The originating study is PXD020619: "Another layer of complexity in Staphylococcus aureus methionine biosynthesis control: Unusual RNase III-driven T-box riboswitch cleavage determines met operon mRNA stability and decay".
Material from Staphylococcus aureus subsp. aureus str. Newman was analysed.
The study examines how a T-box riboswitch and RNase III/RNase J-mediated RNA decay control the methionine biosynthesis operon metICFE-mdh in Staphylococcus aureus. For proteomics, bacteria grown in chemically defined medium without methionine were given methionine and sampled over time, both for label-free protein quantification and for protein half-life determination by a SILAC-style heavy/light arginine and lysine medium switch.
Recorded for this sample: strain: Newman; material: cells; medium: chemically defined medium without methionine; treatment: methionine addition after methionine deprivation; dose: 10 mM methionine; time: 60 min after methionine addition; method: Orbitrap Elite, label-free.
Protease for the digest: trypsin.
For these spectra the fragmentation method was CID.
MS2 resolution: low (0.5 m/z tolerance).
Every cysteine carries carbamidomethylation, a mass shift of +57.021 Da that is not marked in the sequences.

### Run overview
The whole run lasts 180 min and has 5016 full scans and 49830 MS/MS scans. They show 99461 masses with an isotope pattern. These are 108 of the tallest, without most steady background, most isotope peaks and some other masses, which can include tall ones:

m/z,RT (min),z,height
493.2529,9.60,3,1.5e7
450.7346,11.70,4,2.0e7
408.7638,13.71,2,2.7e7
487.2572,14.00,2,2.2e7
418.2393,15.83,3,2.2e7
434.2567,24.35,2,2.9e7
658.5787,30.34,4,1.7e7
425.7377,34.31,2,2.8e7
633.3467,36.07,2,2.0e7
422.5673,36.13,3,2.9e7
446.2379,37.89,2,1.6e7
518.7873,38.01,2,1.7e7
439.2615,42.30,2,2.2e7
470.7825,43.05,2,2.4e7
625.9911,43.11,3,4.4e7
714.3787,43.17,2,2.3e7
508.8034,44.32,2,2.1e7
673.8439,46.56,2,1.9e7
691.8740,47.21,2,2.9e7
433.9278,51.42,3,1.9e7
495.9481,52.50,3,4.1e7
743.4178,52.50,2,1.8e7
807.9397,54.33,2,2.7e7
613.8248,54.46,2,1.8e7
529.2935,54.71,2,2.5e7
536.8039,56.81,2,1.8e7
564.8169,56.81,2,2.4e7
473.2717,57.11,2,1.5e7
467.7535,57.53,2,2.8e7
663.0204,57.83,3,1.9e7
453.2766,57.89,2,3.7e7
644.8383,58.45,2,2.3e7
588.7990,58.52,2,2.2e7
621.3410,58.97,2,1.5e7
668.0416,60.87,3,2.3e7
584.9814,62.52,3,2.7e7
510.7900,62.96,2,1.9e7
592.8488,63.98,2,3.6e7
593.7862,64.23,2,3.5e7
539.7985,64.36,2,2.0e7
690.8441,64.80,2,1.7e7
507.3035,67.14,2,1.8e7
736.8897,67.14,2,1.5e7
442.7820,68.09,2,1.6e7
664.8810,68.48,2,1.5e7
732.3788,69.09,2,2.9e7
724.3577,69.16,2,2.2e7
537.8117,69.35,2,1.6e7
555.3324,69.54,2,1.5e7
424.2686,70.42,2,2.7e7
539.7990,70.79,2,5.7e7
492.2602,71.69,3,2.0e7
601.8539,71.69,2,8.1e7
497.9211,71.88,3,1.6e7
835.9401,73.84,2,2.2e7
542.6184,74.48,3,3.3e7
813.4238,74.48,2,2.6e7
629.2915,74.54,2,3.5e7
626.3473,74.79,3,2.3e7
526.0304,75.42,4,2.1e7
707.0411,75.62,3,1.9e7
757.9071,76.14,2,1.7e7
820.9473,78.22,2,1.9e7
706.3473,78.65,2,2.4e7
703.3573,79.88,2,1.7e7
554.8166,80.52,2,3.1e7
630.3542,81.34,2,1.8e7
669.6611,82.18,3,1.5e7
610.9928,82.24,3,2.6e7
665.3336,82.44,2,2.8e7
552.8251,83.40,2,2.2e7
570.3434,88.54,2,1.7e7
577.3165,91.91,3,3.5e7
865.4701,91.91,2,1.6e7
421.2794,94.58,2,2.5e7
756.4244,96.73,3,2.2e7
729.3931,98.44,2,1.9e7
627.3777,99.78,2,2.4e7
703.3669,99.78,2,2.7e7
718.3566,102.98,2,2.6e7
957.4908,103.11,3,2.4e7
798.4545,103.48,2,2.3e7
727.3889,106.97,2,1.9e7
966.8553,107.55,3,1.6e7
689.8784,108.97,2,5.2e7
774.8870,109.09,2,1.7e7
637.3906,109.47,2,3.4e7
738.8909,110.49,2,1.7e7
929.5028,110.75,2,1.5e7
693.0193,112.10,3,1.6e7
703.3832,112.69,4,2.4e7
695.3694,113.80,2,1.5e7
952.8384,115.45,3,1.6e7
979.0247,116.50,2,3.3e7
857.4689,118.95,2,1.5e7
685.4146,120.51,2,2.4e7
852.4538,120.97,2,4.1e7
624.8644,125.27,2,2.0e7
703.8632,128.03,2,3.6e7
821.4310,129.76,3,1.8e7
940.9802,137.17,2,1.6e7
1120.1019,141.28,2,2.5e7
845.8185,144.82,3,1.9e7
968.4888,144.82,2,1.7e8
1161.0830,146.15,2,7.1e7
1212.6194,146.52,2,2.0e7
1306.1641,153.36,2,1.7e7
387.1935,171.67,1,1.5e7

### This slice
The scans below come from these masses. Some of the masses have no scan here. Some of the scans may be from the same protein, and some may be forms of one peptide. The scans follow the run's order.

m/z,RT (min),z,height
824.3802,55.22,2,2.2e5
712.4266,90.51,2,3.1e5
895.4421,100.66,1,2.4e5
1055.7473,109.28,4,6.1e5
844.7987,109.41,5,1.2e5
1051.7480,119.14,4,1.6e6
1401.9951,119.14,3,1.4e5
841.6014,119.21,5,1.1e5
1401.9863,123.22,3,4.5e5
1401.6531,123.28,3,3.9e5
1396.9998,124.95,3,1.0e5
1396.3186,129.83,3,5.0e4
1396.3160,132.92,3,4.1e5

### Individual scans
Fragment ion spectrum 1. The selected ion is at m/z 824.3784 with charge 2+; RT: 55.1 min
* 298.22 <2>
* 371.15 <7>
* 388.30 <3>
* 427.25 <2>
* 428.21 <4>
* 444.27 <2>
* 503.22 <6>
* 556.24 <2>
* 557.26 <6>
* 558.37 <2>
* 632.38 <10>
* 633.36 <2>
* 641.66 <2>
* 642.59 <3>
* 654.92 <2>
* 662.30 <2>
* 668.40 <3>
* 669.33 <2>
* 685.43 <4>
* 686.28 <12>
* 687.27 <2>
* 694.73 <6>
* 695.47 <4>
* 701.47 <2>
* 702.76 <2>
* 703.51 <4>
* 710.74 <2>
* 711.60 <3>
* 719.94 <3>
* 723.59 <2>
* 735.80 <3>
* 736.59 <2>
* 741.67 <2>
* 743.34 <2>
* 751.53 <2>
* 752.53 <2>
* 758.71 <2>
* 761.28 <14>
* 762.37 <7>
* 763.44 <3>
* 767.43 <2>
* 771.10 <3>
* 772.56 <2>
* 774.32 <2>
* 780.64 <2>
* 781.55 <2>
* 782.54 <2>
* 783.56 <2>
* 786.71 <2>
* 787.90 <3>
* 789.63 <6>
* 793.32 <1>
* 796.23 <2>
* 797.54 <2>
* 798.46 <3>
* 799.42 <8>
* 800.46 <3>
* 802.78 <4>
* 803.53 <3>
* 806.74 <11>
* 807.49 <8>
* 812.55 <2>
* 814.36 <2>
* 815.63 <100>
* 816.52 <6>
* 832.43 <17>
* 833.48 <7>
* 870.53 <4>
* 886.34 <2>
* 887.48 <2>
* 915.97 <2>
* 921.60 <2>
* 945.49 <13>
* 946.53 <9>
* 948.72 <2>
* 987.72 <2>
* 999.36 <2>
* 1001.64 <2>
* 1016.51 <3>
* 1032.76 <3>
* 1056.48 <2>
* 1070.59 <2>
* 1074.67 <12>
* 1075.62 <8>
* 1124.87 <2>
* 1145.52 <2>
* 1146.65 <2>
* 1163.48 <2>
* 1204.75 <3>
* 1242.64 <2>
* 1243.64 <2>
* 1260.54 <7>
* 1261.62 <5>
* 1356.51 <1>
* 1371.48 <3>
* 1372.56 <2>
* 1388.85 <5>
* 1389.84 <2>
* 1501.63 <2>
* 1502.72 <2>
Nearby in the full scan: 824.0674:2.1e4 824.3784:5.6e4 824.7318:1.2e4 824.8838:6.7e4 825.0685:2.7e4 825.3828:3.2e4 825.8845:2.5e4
Peak labels:
- 503.22: y4
- 632.38: y5 +E
- 761.28: y6 +E
- 832.43: y7 +A
- 945.49: y8 +I
- 1074.67: y9 +E
- 1016.51: b9
- 1145.52: b10 +E
- 1056.48: y9-H2O
- 371.15: b3-NH3
- 428.21: b4-NH3
- 556.24: b5-H2O
- 557.26: b5-NH3
- 685.43: b6-H2O
- 686.28: b6-NH3
- 798.46: b7-H2O
- 799.42: b7-NH3
- 870.53: b8-NH3
- 999.36: b9-NH3
- 815.63: p-H2O++
- 558.37: b5-NH3 isotope
- 633.36: y5 isotope
- 687.27: b6-NH3 isotope
- 762.37: y6 isotope
- 800.46: b7-NH3 isotope
- 833.48: y7 isotope
- 946.53: y8 isotope
- 1075.62: y9 isotope
- 1146.65: b10 isotope
Possible identities:
- QMQGEEIAEEDLQK - near certain
Source protein: UPF0342 protein NWMN_1737 (NWMN_1737, A6QI27)

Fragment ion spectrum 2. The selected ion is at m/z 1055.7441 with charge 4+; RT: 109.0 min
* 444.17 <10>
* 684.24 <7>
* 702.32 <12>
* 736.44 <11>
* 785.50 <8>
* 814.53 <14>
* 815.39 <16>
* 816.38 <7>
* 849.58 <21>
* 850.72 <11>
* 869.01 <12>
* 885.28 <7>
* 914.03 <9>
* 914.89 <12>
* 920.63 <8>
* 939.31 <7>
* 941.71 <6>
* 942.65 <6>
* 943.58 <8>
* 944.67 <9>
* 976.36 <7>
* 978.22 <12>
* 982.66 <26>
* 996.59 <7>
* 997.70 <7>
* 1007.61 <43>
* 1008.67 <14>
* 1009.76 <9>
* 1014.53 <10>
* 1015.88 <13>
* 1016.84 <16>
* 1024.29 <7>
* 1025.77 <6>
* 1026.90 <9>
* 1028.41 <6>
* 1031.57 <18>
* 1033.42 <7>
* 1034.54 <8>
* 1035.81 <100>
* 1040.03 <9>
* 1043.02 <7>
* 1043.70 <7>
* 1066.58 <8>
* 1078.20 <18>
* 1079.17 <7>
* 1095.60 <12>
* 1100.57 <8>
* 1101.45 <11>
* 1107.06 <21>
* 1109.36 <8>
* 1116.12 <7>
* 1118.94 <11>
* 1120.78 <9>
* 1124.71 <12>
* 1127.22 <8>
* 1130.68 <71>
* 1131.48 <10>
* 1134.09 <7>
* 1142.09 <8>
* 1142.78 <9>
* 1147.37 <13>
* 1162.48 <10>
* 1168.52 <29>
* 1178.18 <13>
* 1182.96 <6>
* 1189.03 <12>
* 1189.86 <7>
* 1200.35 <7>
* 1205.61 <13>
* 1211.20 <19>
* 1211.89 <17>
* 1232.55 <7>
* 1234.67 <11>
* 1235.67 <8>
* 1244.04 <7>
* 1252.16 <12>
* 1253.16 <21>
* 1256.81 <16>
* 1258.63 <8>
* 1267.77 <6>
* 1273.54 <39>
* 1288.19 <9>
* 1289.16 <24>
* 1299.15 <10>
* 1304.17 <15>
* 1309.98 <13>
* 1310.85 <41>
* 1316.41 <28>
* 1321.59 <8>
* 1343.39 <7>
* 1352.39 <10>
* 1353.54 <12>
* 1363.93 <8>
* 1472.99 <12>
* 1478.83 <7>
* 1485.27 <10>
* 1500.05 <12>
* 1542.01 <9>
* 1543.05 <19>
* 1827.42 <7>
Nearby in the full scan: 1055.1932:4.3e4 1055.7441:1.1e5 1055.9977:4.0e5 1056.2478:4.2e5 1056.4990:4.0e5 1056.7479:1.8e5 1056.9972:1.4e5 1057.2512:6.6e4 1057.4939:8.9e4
Peak labels:
- 815.39: b14++
- 914.89: b16++ +AQ
- 1043.70: b18++ +EQ
- 1363.93: b24++
- 1543.05: b27++ +DEN
- 1034.54: b18-H2O++
- 1134.09: b20-H2O++
Possible identities:
- QMQGEEIAEEDLQKAQEQAQAIEKDENISALM[+31.9898]NAEQK - toss-up
Source protein: UPF0342 protein NWMN_1737 (NWMN_1737, A6QI27), if the peptide is right

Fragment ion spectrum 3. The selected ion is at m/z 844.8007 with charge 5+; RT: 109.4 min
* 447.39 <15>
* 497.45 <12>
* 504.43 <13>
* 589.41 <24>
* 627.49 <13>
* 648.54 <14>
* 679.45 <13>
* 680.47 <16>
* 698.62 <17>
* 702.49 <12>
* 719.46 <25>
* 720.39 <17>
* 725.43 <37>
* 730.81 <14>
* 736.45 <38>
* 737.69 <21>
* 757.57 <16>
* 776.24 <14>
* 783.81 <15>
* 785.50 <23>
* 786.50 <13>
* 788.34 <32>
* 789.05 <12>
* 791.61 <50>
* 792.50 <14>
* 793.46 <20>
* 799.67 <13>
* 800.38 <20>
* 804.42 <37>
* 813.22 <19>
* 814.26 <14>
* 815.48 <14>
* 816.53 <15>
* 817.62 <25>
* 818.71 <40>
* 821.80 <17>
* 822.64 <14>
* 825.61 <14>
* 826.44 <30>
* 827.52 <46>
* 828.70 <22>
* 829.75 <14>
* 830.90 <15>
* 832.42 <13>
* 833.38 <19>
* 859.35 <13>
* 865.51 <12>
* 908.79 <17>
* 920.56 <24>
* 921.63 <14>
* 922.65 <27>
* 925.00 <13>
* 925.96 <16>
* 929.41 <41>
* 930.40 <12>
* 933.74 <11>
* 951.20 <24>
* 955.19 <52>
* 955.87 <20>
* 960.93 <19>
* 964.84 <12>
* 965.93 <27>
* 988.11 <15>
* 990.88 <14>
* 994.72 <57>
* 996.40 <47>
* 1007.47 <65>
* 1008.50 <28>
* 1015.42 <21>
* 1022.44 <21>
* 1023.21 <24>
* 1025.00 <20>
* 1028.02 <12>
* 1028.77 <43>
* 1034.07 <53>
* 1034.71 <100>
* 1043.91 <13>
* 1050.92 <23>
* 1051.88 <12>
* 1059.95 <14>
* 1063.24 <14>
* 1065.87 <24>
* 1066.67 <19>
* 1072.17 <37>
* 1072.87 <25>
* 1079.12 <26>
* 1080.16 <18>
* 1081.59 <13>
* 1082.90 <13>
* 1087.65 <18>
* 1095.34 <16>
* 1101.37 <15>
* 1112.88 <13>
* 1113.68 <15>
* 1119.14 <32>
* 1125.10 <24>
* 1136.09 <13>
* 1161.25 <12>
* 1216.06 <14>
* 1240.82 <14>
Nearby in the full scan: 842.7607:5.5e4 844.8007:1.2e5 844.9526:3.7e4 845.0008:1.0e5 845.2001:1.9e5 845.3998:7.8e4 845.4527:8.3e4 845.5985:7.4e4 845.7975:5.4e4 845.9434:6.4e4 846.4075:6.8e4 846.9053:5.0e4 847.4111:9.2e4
Peak labels:
- 589.41: y5
- 736.45: y6 +M[+15.9949]
- 920.56: y8 +AL
- 1007.47: y9 +S
- 832.42: b7
- 996.40: b26+++
- 1072.17: b28+++ +NI
- 719.46: b6 or y6-NH3
- 921.63: y8 isotope
- 1008.50: y9 isotope
Possible identities:
- QM[+15.9949]QGEEIAEEDLQKAQEQAQAIEKDENISALM[+15.9949]NAEQK - very likely
Source protein: UPF0342 protein NWMN_1737 (NWMN_1737, A6QI27)

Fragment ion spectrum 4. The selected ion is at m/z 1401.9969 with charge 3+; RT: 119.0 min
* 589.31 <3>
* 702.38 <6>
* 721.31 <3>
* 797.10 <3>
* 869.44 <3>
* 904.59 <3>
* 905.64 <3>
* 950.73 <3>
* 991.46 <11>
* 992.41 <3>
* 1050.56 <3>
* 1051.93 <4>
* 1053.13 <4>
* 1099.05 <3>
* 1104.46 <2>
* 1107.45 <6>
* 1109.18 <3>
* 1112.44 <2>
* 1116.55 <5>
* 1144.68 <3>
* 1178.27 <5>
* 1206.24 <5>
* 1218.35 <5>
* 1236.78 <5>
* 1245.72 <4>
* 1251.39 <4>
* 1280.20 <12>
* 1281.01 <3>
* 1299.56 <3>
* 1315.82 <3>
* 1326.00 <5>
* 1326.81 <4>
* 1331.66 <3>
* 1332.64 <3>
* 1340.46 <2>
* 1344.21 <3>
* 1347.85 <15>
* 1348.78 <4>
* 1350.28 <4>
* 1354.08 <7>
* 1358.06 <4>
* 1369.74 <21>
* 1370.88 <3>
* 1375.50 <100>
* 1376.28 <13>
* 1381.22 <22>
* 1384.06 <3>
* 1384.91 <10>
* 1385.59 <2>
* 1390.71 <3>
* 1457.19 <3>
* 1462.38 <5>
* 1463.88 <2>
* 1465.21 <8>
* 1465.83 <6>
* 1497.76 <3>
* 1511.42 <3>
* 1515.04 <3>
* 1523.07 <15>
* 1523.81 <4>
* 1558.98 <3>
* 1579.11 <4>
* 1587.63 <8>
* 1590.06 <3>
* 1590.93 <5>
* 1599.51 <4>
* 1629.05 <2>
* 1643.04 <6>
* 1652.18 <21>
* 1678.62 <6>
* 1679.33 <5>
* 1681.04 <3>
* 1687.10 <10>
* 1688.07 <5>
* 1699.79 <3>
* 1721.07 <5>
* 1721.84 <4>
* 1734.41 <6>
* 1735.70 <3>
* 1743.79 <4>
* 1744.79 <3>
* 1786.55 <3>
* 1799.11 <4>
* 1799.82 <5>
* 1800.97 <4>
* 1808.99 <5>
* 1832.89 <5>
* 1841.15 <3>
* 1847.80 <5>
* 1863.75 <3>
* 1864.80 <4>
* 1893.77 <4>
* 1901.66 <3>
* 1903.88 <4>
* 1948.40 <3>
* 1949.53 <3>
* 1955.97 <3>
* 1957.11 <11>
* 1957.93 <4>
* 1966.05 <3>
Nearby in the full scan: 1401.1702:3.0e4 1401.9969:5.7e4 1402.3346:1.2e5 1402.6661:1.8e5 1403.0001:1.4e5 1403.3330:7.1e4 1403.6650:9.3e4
Compared with scan 3, the neutral mass is about 16.00 Da lighter. Shared peaks include that scan's y5. Moved by the same mass: that scan's y8 to 904.59, y9 to 991.46.
Peak labels:
- 589.31: y5
- 904.59: y8 +ALM
- 991.46: y9 +S
- 1104.46: y10 +I
- 1832.89: y16
- 1903.88: y17 +A
- 1280.20: y23++
- 1344.21: y24++ +K
- 1687.10: y30++
- 1347.85: y12 or b36-NH3+++
- 992.41: y9 isotope
Possible identities:
- QM[+15.9949]QGEEIAEEDLQKAQEQAQAIEKDENISALMNAEQK - very likely
Source protein: UPF0342 protein NWMN_1737 (NWMN_1737, A6QI27)

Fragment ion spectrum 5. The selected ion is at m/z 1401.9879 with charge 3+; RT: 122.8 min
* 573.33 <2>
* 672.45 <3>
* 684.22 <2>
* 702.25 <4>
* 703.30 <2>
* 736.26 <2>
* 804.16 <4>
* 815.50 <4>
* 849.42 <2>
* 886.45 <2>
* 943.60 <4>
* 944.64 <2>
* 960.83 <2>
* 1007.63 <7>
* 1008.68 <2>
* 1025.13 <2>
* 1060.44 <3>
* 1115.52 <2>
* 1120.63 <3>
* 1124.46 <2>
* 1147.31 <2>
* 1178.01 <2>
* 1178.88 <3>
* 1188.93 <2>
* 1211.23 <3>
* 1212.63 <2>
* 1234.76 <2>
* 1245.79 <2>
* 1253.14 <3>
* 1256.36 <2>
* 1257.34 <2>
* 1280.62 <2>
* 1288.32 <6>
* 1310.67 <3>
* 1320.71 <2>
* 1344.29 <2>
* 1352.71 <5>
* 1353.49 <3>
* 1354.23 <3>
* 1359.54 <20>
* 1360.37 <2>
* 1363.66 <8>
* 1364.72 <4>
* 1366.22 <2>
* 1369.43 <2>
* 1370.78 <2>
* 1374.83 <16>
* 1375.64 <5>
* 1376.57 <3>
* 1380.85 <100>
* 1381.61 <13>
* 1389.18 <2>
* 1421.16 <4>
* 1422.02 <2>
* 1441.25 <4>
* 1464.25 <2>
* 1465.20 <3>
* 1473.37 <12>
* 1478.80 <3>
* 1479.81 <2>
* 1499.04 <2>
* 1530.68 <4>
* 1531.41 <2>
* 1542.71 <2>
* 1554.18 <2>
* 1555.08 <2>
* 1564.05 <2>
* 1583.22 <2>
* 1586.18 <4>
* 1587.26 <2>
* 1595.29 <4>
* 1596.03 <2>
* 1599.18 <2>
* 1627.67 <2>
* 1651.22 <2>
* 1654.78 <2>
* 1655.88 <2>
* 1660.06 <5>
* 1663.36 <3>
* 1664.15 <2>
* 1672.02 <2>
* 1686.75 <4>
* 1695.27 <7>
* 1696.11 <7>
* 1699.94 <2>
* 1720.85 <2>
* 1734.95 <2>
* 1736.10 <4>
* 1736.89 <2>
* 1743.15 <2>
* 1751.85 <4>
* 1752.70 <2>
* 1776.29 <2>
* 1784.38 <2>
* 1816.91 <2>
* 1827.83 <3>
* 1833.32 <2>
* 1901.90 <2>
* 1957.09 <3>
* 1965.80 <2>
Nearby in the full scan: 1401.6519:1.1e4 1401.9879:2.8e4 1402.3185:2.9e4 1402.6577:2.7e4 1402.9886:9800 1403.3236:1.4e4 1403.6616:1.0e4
Peak labels:
- 849.42: y7
- 1007.63: y9 +SA
- 1120.63: y10 +I
- 1234.76: y11 +N
- 1478.80: y13 +DE
- 804.16: y14++ +K
- 1736.10: y15 +E
- 1288.32: y23++
- 1359.54: y36+++
- 815.50: b14++
- 1178.88: b21++
- 1008.68: y9 isotope
- 1479.81: y13 isotope
Possible identities:
- QMQGEEIAEEDLQKAQEQAQAIEKDENISALM[+15.9949]NAEQK - near certain
Source protein: UPF0342 protein NWMN_1737 (NWMN_1737, A6QI27)

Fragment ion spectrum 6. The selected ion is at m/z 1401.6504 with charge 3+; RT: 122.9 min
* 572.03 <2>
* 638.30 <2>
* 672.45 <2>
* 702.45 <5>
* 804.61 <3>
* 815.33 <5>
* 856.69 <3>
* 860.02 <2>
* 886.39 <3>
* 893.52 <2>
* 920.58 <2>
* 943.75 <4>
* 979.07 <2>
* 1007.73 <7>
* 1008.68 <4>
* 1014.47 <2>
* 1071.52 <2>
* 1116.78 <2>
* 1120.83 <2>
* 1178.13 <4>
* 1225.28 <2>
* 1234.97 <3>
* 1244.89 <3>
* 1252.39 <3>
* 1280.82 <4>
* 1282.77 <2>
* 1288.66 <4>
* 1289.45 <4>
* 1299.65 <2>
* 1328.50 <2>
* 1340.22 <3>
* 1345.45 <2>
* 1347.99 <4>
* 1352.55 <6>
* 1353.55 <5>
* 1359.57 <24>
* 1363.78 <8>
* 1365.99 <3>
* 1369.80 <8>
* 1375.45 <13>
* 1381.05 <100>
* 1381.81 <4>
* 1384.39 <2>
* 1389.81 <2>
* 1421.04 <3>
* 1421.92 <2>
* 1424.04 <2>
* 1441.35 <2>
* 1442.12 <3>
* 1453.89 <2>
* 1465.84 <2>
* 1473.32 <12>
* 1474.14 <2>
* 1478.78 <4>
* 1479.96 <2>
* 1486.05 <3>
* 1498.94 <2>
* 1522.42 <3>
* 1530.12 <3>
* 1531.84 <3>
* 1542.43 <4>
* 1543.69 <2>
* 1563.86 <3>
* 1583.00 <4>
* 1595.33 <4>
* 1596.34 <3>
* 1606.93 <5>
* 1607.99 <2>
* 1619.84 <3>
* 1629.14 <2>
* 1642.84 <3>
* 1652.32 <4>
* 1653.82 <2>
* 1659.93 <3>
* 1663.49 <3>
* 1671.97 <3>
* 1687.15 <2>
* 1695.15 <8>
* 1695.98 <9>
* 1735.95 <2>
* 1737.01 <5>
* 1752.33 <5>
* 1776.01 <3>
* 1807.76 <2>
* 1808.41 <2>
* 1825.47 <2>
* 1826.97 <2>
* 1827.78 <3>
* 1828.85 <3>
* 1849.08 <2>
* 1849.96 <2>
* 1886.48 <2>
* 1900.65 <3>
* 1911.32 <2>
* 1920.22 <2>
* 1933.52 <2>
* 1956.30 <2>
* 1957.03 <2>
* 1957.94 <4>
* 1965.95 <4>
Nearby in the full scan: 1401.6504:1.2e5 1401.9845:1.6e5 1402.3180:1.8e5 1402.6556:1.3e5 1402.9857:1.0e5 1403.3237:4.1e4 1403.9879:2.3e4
Against scan 5, this peptide measures about 1.01 Da lighter. Shared peaks include scan 5's y9, y10, y13 and y15.
Peak labels:
- 920.58: y8
- 1007.73: y9 +S
- 1120.83: y10 +I
- 1363.78: y12 +EN
- 1478.78: y13 +D
- 1606.93: y14 +K
- 1735.95: y15 +E
- 1849.08: y16 +I
- 1695.15: y30++
- 702.45: b6
- 886.39: b8 +IA
- 1957.03: b17
- 1178.13: b21++
- 1542.43: b27++
- 1008.68: y9 isotope
- 1479.96: y13 isotope
- 1607.99: y14 isotope
- 1849.96: y16 isotope
Possible identities:
- [-17.0265]-QM[+15.9949]QGEEIAEEDLQKAQEQAQAIEKDENISALM[+15.9949]NAEQK - near certain
Source protein: UPF0342 protein NWMN_1737 (NWMN_1737, A6QI27)

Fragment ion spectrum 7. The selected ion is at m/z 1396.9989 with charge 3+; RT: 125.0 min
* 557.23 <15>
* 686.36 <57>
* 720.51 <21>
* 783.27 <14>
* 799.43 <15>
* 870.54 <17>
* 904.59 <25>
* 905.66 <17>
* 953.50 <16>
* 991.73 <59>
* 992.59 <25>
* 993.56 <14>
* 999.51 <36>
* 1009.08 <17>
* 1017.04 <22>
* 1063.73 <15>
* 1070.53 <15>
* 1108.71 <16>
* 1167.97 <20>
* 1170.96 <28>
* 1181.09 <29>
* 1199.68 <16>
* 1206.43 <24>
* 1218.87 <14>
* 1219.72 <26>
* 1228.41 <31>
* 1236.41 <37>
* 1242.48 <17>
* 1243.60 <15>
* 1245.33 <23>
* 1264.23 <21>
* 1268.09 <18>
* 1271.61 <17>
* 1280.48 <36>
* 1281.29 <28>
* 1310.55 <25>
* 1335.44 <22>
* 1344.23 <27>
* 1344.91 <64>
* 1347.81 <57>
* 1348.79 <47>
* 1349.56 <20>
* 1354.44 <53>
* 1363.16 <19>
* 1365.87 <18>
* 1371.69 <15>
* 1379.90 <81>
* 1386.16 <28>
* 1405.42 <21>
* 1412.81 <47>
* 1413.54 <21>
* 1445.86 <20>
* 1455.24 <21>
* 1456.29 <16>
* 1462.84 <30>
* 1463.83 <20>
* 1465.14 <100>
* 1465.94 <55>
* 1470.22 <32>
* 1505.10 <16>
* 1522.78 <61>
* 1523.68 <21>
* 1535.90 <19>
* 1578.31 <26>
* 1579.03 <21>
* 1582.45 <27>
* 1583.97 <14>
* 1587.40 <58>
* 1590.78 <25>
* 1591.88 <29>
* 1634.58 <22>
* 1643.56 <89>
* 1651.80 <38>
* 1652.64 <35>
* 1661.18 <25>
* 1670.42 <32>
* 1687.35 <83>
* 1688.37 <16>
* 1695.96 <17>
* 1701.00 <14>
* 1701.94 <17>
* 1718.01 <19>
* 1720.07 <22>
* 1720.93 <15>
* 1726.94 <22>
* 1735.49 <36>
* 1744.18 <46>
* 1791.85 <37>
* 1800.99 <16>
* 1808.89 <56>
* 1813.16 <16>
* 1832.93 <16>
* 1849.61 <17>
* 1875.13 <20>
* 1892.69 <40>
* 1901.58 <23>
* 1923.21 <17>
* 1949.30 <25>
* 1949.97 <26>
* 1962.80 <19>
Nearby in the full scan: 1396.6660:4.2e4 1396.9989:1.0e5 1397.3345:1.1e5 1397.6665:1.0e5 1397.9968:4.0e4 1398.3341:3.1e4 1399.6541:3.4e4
Peak labels:
- 720.51: y6
- 904.59: y8 +AL
- 991.73: y9 +S
- 1347.81: y12 +ENI
- 1462.84: y13 +D
- 1590.78: y14 +K
- 1832.93: y16 +IE
- 1017.04: y18++ +Q[+0.9840]A
- 1181.09: y21++ +EQA
- 1245.33: y22++ +Q
- 1280.48: y23++ +A
- 1344.91: y24++ +K
- 1465.14: y26++ +LQ
- 1522.78: y27++ +D
- 1587.40: y28++ +E
- 1651.80: y29++ +E
- 1687.35: y30++ +A
- 1744.18: y31++ +I
- 1901.58: y34++ +GEE
- 1268.09: y34+++
- 1354.44: y36+++ +MQ
- 1643.56: b29++
- 1735.49: b31++ +AL
- 1800.99: b32++ +M
- 557.23: b5-NH3
- 799.43: b7-NH3
- 1242.48: b11-H2O
- 1412.81: b25-H2O++
- 1791.85: b32-H2O++
- 905.66: y8 isotope
- 992.59: y9 isotope
- 1243.60: b11-H2O isotope
- 1348.79: y12 isotope
- 1463.83: y13 isotope
- 1591.88: y14 isotope
Possible identities:
- QMQGEEIAEEDLQKAQEQAQ[+0.9840]AIEKDENISALMNAEQK - long shot
- QMQGEEIAEEDLQKAQEQAQAIEKDEN[+0.9840]ISALMNAEQK - long shot
- QMQGEEIAEEDLQKAQEQ[+0.9840]AQAIEKDENISALMNAEQK - long shot
Source protein: UPF0342 protein NWMN_1737 (NWMN_1737, A6QI27), if the peptide is right

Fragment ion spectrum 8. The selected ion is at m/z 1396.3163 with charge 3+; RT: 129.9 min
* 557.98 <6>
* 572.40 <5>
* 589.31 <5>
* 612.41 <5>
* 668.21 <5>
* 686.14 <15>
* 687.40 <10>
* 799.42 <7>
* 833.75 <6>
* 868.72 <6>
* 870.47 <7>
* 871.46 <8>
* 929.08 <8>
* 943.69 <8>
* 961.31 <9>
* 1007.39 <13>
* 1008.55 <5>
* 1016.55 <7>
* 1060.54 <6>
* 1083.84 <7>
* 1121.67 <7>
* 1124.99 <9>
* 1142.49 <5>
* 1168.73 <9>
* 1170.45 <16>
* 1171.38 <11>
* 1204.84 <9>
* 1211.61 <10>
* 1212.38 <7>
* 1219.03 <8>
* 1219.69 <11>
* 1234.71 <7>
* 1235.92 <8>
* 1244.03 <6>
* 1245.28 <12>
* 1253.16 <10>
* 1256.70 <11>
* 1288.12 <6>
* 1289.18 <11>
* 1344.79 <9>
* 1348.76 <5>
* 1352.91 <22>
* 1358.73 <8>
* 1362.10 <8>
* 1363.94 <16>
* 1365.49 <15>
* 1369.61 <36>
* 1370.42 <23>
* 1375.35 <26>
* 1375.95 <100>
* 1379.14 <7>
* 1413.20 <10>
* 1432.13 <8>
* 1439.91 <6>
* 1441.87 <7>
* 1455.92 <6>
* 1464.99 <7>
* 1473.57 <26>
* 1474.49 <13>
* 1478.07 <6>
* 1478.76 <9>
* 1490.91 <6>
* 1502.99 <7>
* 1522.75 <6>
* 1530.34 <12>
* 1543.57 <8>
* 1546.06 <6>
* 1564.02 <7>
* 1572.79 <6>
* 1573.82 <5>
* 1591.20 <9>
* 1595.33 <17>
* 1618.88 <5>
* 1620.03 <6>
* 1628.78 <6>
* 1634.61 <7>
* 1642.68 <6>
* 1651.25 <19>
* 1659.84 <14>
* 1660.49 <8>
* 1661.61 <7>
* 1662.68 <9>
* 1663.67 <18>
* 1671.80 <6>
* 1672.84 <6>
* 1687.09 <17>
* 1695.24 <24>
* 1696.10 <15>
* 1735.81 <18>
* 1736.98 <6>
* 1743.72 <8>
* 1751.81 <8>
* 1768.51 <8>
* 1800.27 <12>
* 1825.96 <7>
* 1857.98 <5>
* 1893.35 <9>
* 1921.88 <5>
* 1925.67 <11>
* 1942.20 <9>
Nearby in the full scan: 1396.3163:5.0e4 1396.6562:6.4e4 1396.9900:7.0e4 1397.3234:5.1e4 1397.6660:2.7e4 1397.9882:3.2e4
Relative to scan 6, the neutral mass is about 16.00 Da lighter. The peaks in common include scan 6's y9, y13, y15 and y30++. Moved by the same mass, divided by the ion's charge: scan 6's b6 to 686.14, b8 to 870.47, b21++ to 1170.45.
Peak labels:
- 589.31: y5
- 1007.39: y9
- 1234.71: y11 +NI
- 1478.76: y13 +DE
- 1735.81: y15 +EK
- 1288.12: y23++
- 1530.34: y27++
- 1695.24: y30++ +AEE
- 1751.81: y31++ +I
- 686.14: b6
- 799.42: b7 +I
- 870.47: b8 +A
- 1170.45: b21++
- 1591.20: b28++
- 1800.27: b32++
- 668.21: b6-H2O
- 1008.55: y9 isotope
- 1736.98: y15 isotope
Possible identities:
- [-17.0265]-QMQGEEIAEEDLQKAQEQAQAIEKDENISALM[+15.9949]NAEQK - very likely
Source protein: UPF0342 protein NWMN_1737 (NWMN_1737, A6QI27)

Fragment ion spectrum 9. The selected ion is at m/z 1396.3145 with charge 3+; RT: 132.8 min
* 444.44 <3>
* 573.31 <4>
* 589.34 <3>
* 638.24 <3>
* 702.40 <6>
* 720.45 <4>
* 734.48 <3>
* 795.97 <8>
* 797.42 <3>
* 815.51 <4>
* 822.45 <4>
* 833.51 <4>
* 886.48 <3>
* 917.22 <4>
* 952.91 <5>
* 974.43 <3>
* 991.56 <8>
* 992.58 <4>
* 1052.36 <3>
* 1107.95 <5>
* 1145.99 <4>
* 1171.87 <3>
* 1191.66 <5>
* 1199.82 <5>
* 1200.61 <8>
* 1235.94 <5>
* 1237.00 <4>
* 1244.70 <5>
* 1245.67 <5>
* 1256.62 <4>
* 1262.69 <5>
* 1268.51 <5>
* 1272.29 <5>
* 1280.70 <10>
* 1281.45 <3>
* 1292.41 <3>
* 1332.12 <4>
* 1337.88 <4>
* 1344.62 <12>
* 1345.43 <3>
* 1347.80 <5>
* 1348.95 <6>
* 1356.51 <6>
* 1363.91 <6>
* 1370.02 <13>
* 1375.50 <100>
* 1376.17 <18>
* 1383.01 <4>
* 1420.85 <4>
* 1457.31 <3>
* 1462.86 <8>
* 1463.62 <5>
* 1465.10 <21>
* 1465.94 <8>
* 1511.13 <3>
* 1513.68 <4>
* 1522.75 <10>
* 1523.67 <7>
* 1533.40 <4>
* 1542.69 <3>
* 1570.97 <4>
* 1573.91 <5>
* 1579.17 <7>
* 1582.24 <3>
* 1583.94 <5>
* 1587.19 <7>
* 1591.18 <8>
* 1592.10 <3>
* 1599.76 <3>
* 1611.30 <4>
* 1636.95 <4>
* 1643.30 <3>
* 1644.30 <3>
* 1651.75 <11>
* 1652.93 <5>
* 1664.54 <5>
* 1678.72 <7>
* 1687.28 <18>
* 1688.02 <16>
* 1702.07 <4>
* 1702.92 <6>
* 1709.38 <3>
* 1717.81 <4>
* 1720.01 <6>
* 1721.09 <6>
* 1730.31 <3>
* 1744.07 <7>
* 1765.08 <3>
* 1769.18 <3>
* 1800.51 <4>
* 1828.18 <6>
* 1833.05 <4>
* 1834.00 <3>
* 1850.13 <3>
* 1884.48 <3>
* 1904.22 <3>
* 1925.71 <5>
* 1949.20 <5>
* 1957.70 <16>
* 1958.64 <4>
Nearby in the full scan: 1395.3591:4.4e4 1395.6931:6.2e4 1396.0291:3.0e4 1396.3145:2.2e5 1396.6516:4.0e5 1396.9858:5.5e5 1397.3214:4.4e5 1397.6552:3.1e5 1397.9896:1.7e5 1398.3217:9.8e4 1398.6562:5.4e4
Against scan 6, the neutral mass is about 16.01 Da lighter. Shifted by that mass: that scan's y9 to 991.56, y12 to 1347.80, y13 to 1462.86, y15 to 1720.01, y16 to 1833.05.
Peak labels:
- 589.34: y5
- 720.45: y6 +M
- 833.51: y7 +L
- 991.56: y9 +SA
- 1347.80: y12 +ENI
- 1462.86: y13 +D
- 1720.01: y15 +EK
- 1833.05: y16 +I
- 1244.70: y22++
- 1465.10: y26++
- 1651.75: y29++ +EED
- 1687.28: y30++ +A
- 573.31: b5
- 1420.85: b25++
- 1573.91: y14-NH3
- 797.42: b7-H2O
- 1200.61: b32+++ or y11-H2O
- 1344.62: y24++ or a12
- 992.58: y9 isotope
- 1721.09: y15 isotope
- 1834.00: y16 isotope
Possible identities:
- [-17.0265]-QM[+15.9949]QGEEIAEEDLQKAQEQAQAIEKDENISALMNAEQK - near certain
Source protein: UPF0342 protein NWMN_1737 (NWMN_1737, A6QI27)

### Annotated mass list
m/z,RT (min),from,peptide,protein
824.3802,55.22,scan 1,QMQGEEIAEEDLQK,NWMN_1737
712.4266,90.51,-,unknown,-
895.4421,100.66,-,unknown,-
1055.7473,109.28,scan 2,QMQGEEIAEEDLQKAQEQAQAIEKDENISALM[+31.9898]NAEQK (uncertain),"NWMN_1737, if the peptide is right"
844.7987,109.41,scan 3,QM[+15.9949]QGEEIAEEDLQKAQEQAQAIEKDENISALM[+15.9949]NAEQK,NWMN_1737
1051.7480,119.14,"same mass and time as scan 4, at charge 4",QM[+15.9949]QGEEIAEEDLQKAQEQAQAIEKDENISALMNAEQK,NWMN_1737
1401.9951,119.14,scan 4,QM[+15.9949]QGEEIAEEDLQKAQEQAQAIEKDENISALMNAEQK,NWMN_1737
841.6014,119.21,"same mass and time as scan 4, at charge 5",QM[+15.9949]QGEEIAEEDLQKAQEQAQAIEKDENISALMNAEQK,NWMN_1737
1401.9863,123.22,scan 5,QMQGEEIAEEDLQKAQEQAQAIEKDENISALM[+15.9949]NAEQK,NWMN_1737
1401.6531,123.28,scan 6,[-17.0265]-QM[+15.9949]QGEEIAEEDLQKAQEQAQAIEKDENISALM[+15.9949]NAEQK,NWMN_1737
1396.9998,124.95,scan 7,QMQGEEIAEEDLQKAQEQAQ[+0.9840]AIEKDENISALMNAEQK (only a guess),"NWMN_1737, if the peptide is right"
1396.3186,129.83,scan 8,[-17.0265]-QMQGEEIAEEDLQKAQEQAQAIEKDENISALM[+15.9949]NAEQK,NWMN_1737
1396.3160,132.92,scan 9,[-17.0265]-QM[+15.9949]QGEEIAEEDLQKAQEQAQAIEKDENISALMNAEQK,NWMN_1737

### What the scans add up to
- Scans 1, 3, 4, 5, 6, 8 and 9: 2 peptides of UPF0342 protein NWMN_1737 (NWMN_1737, A6QI27). These scans cover residues 56-92 of its 114 residues. Scans 2 and 7 may belong here too.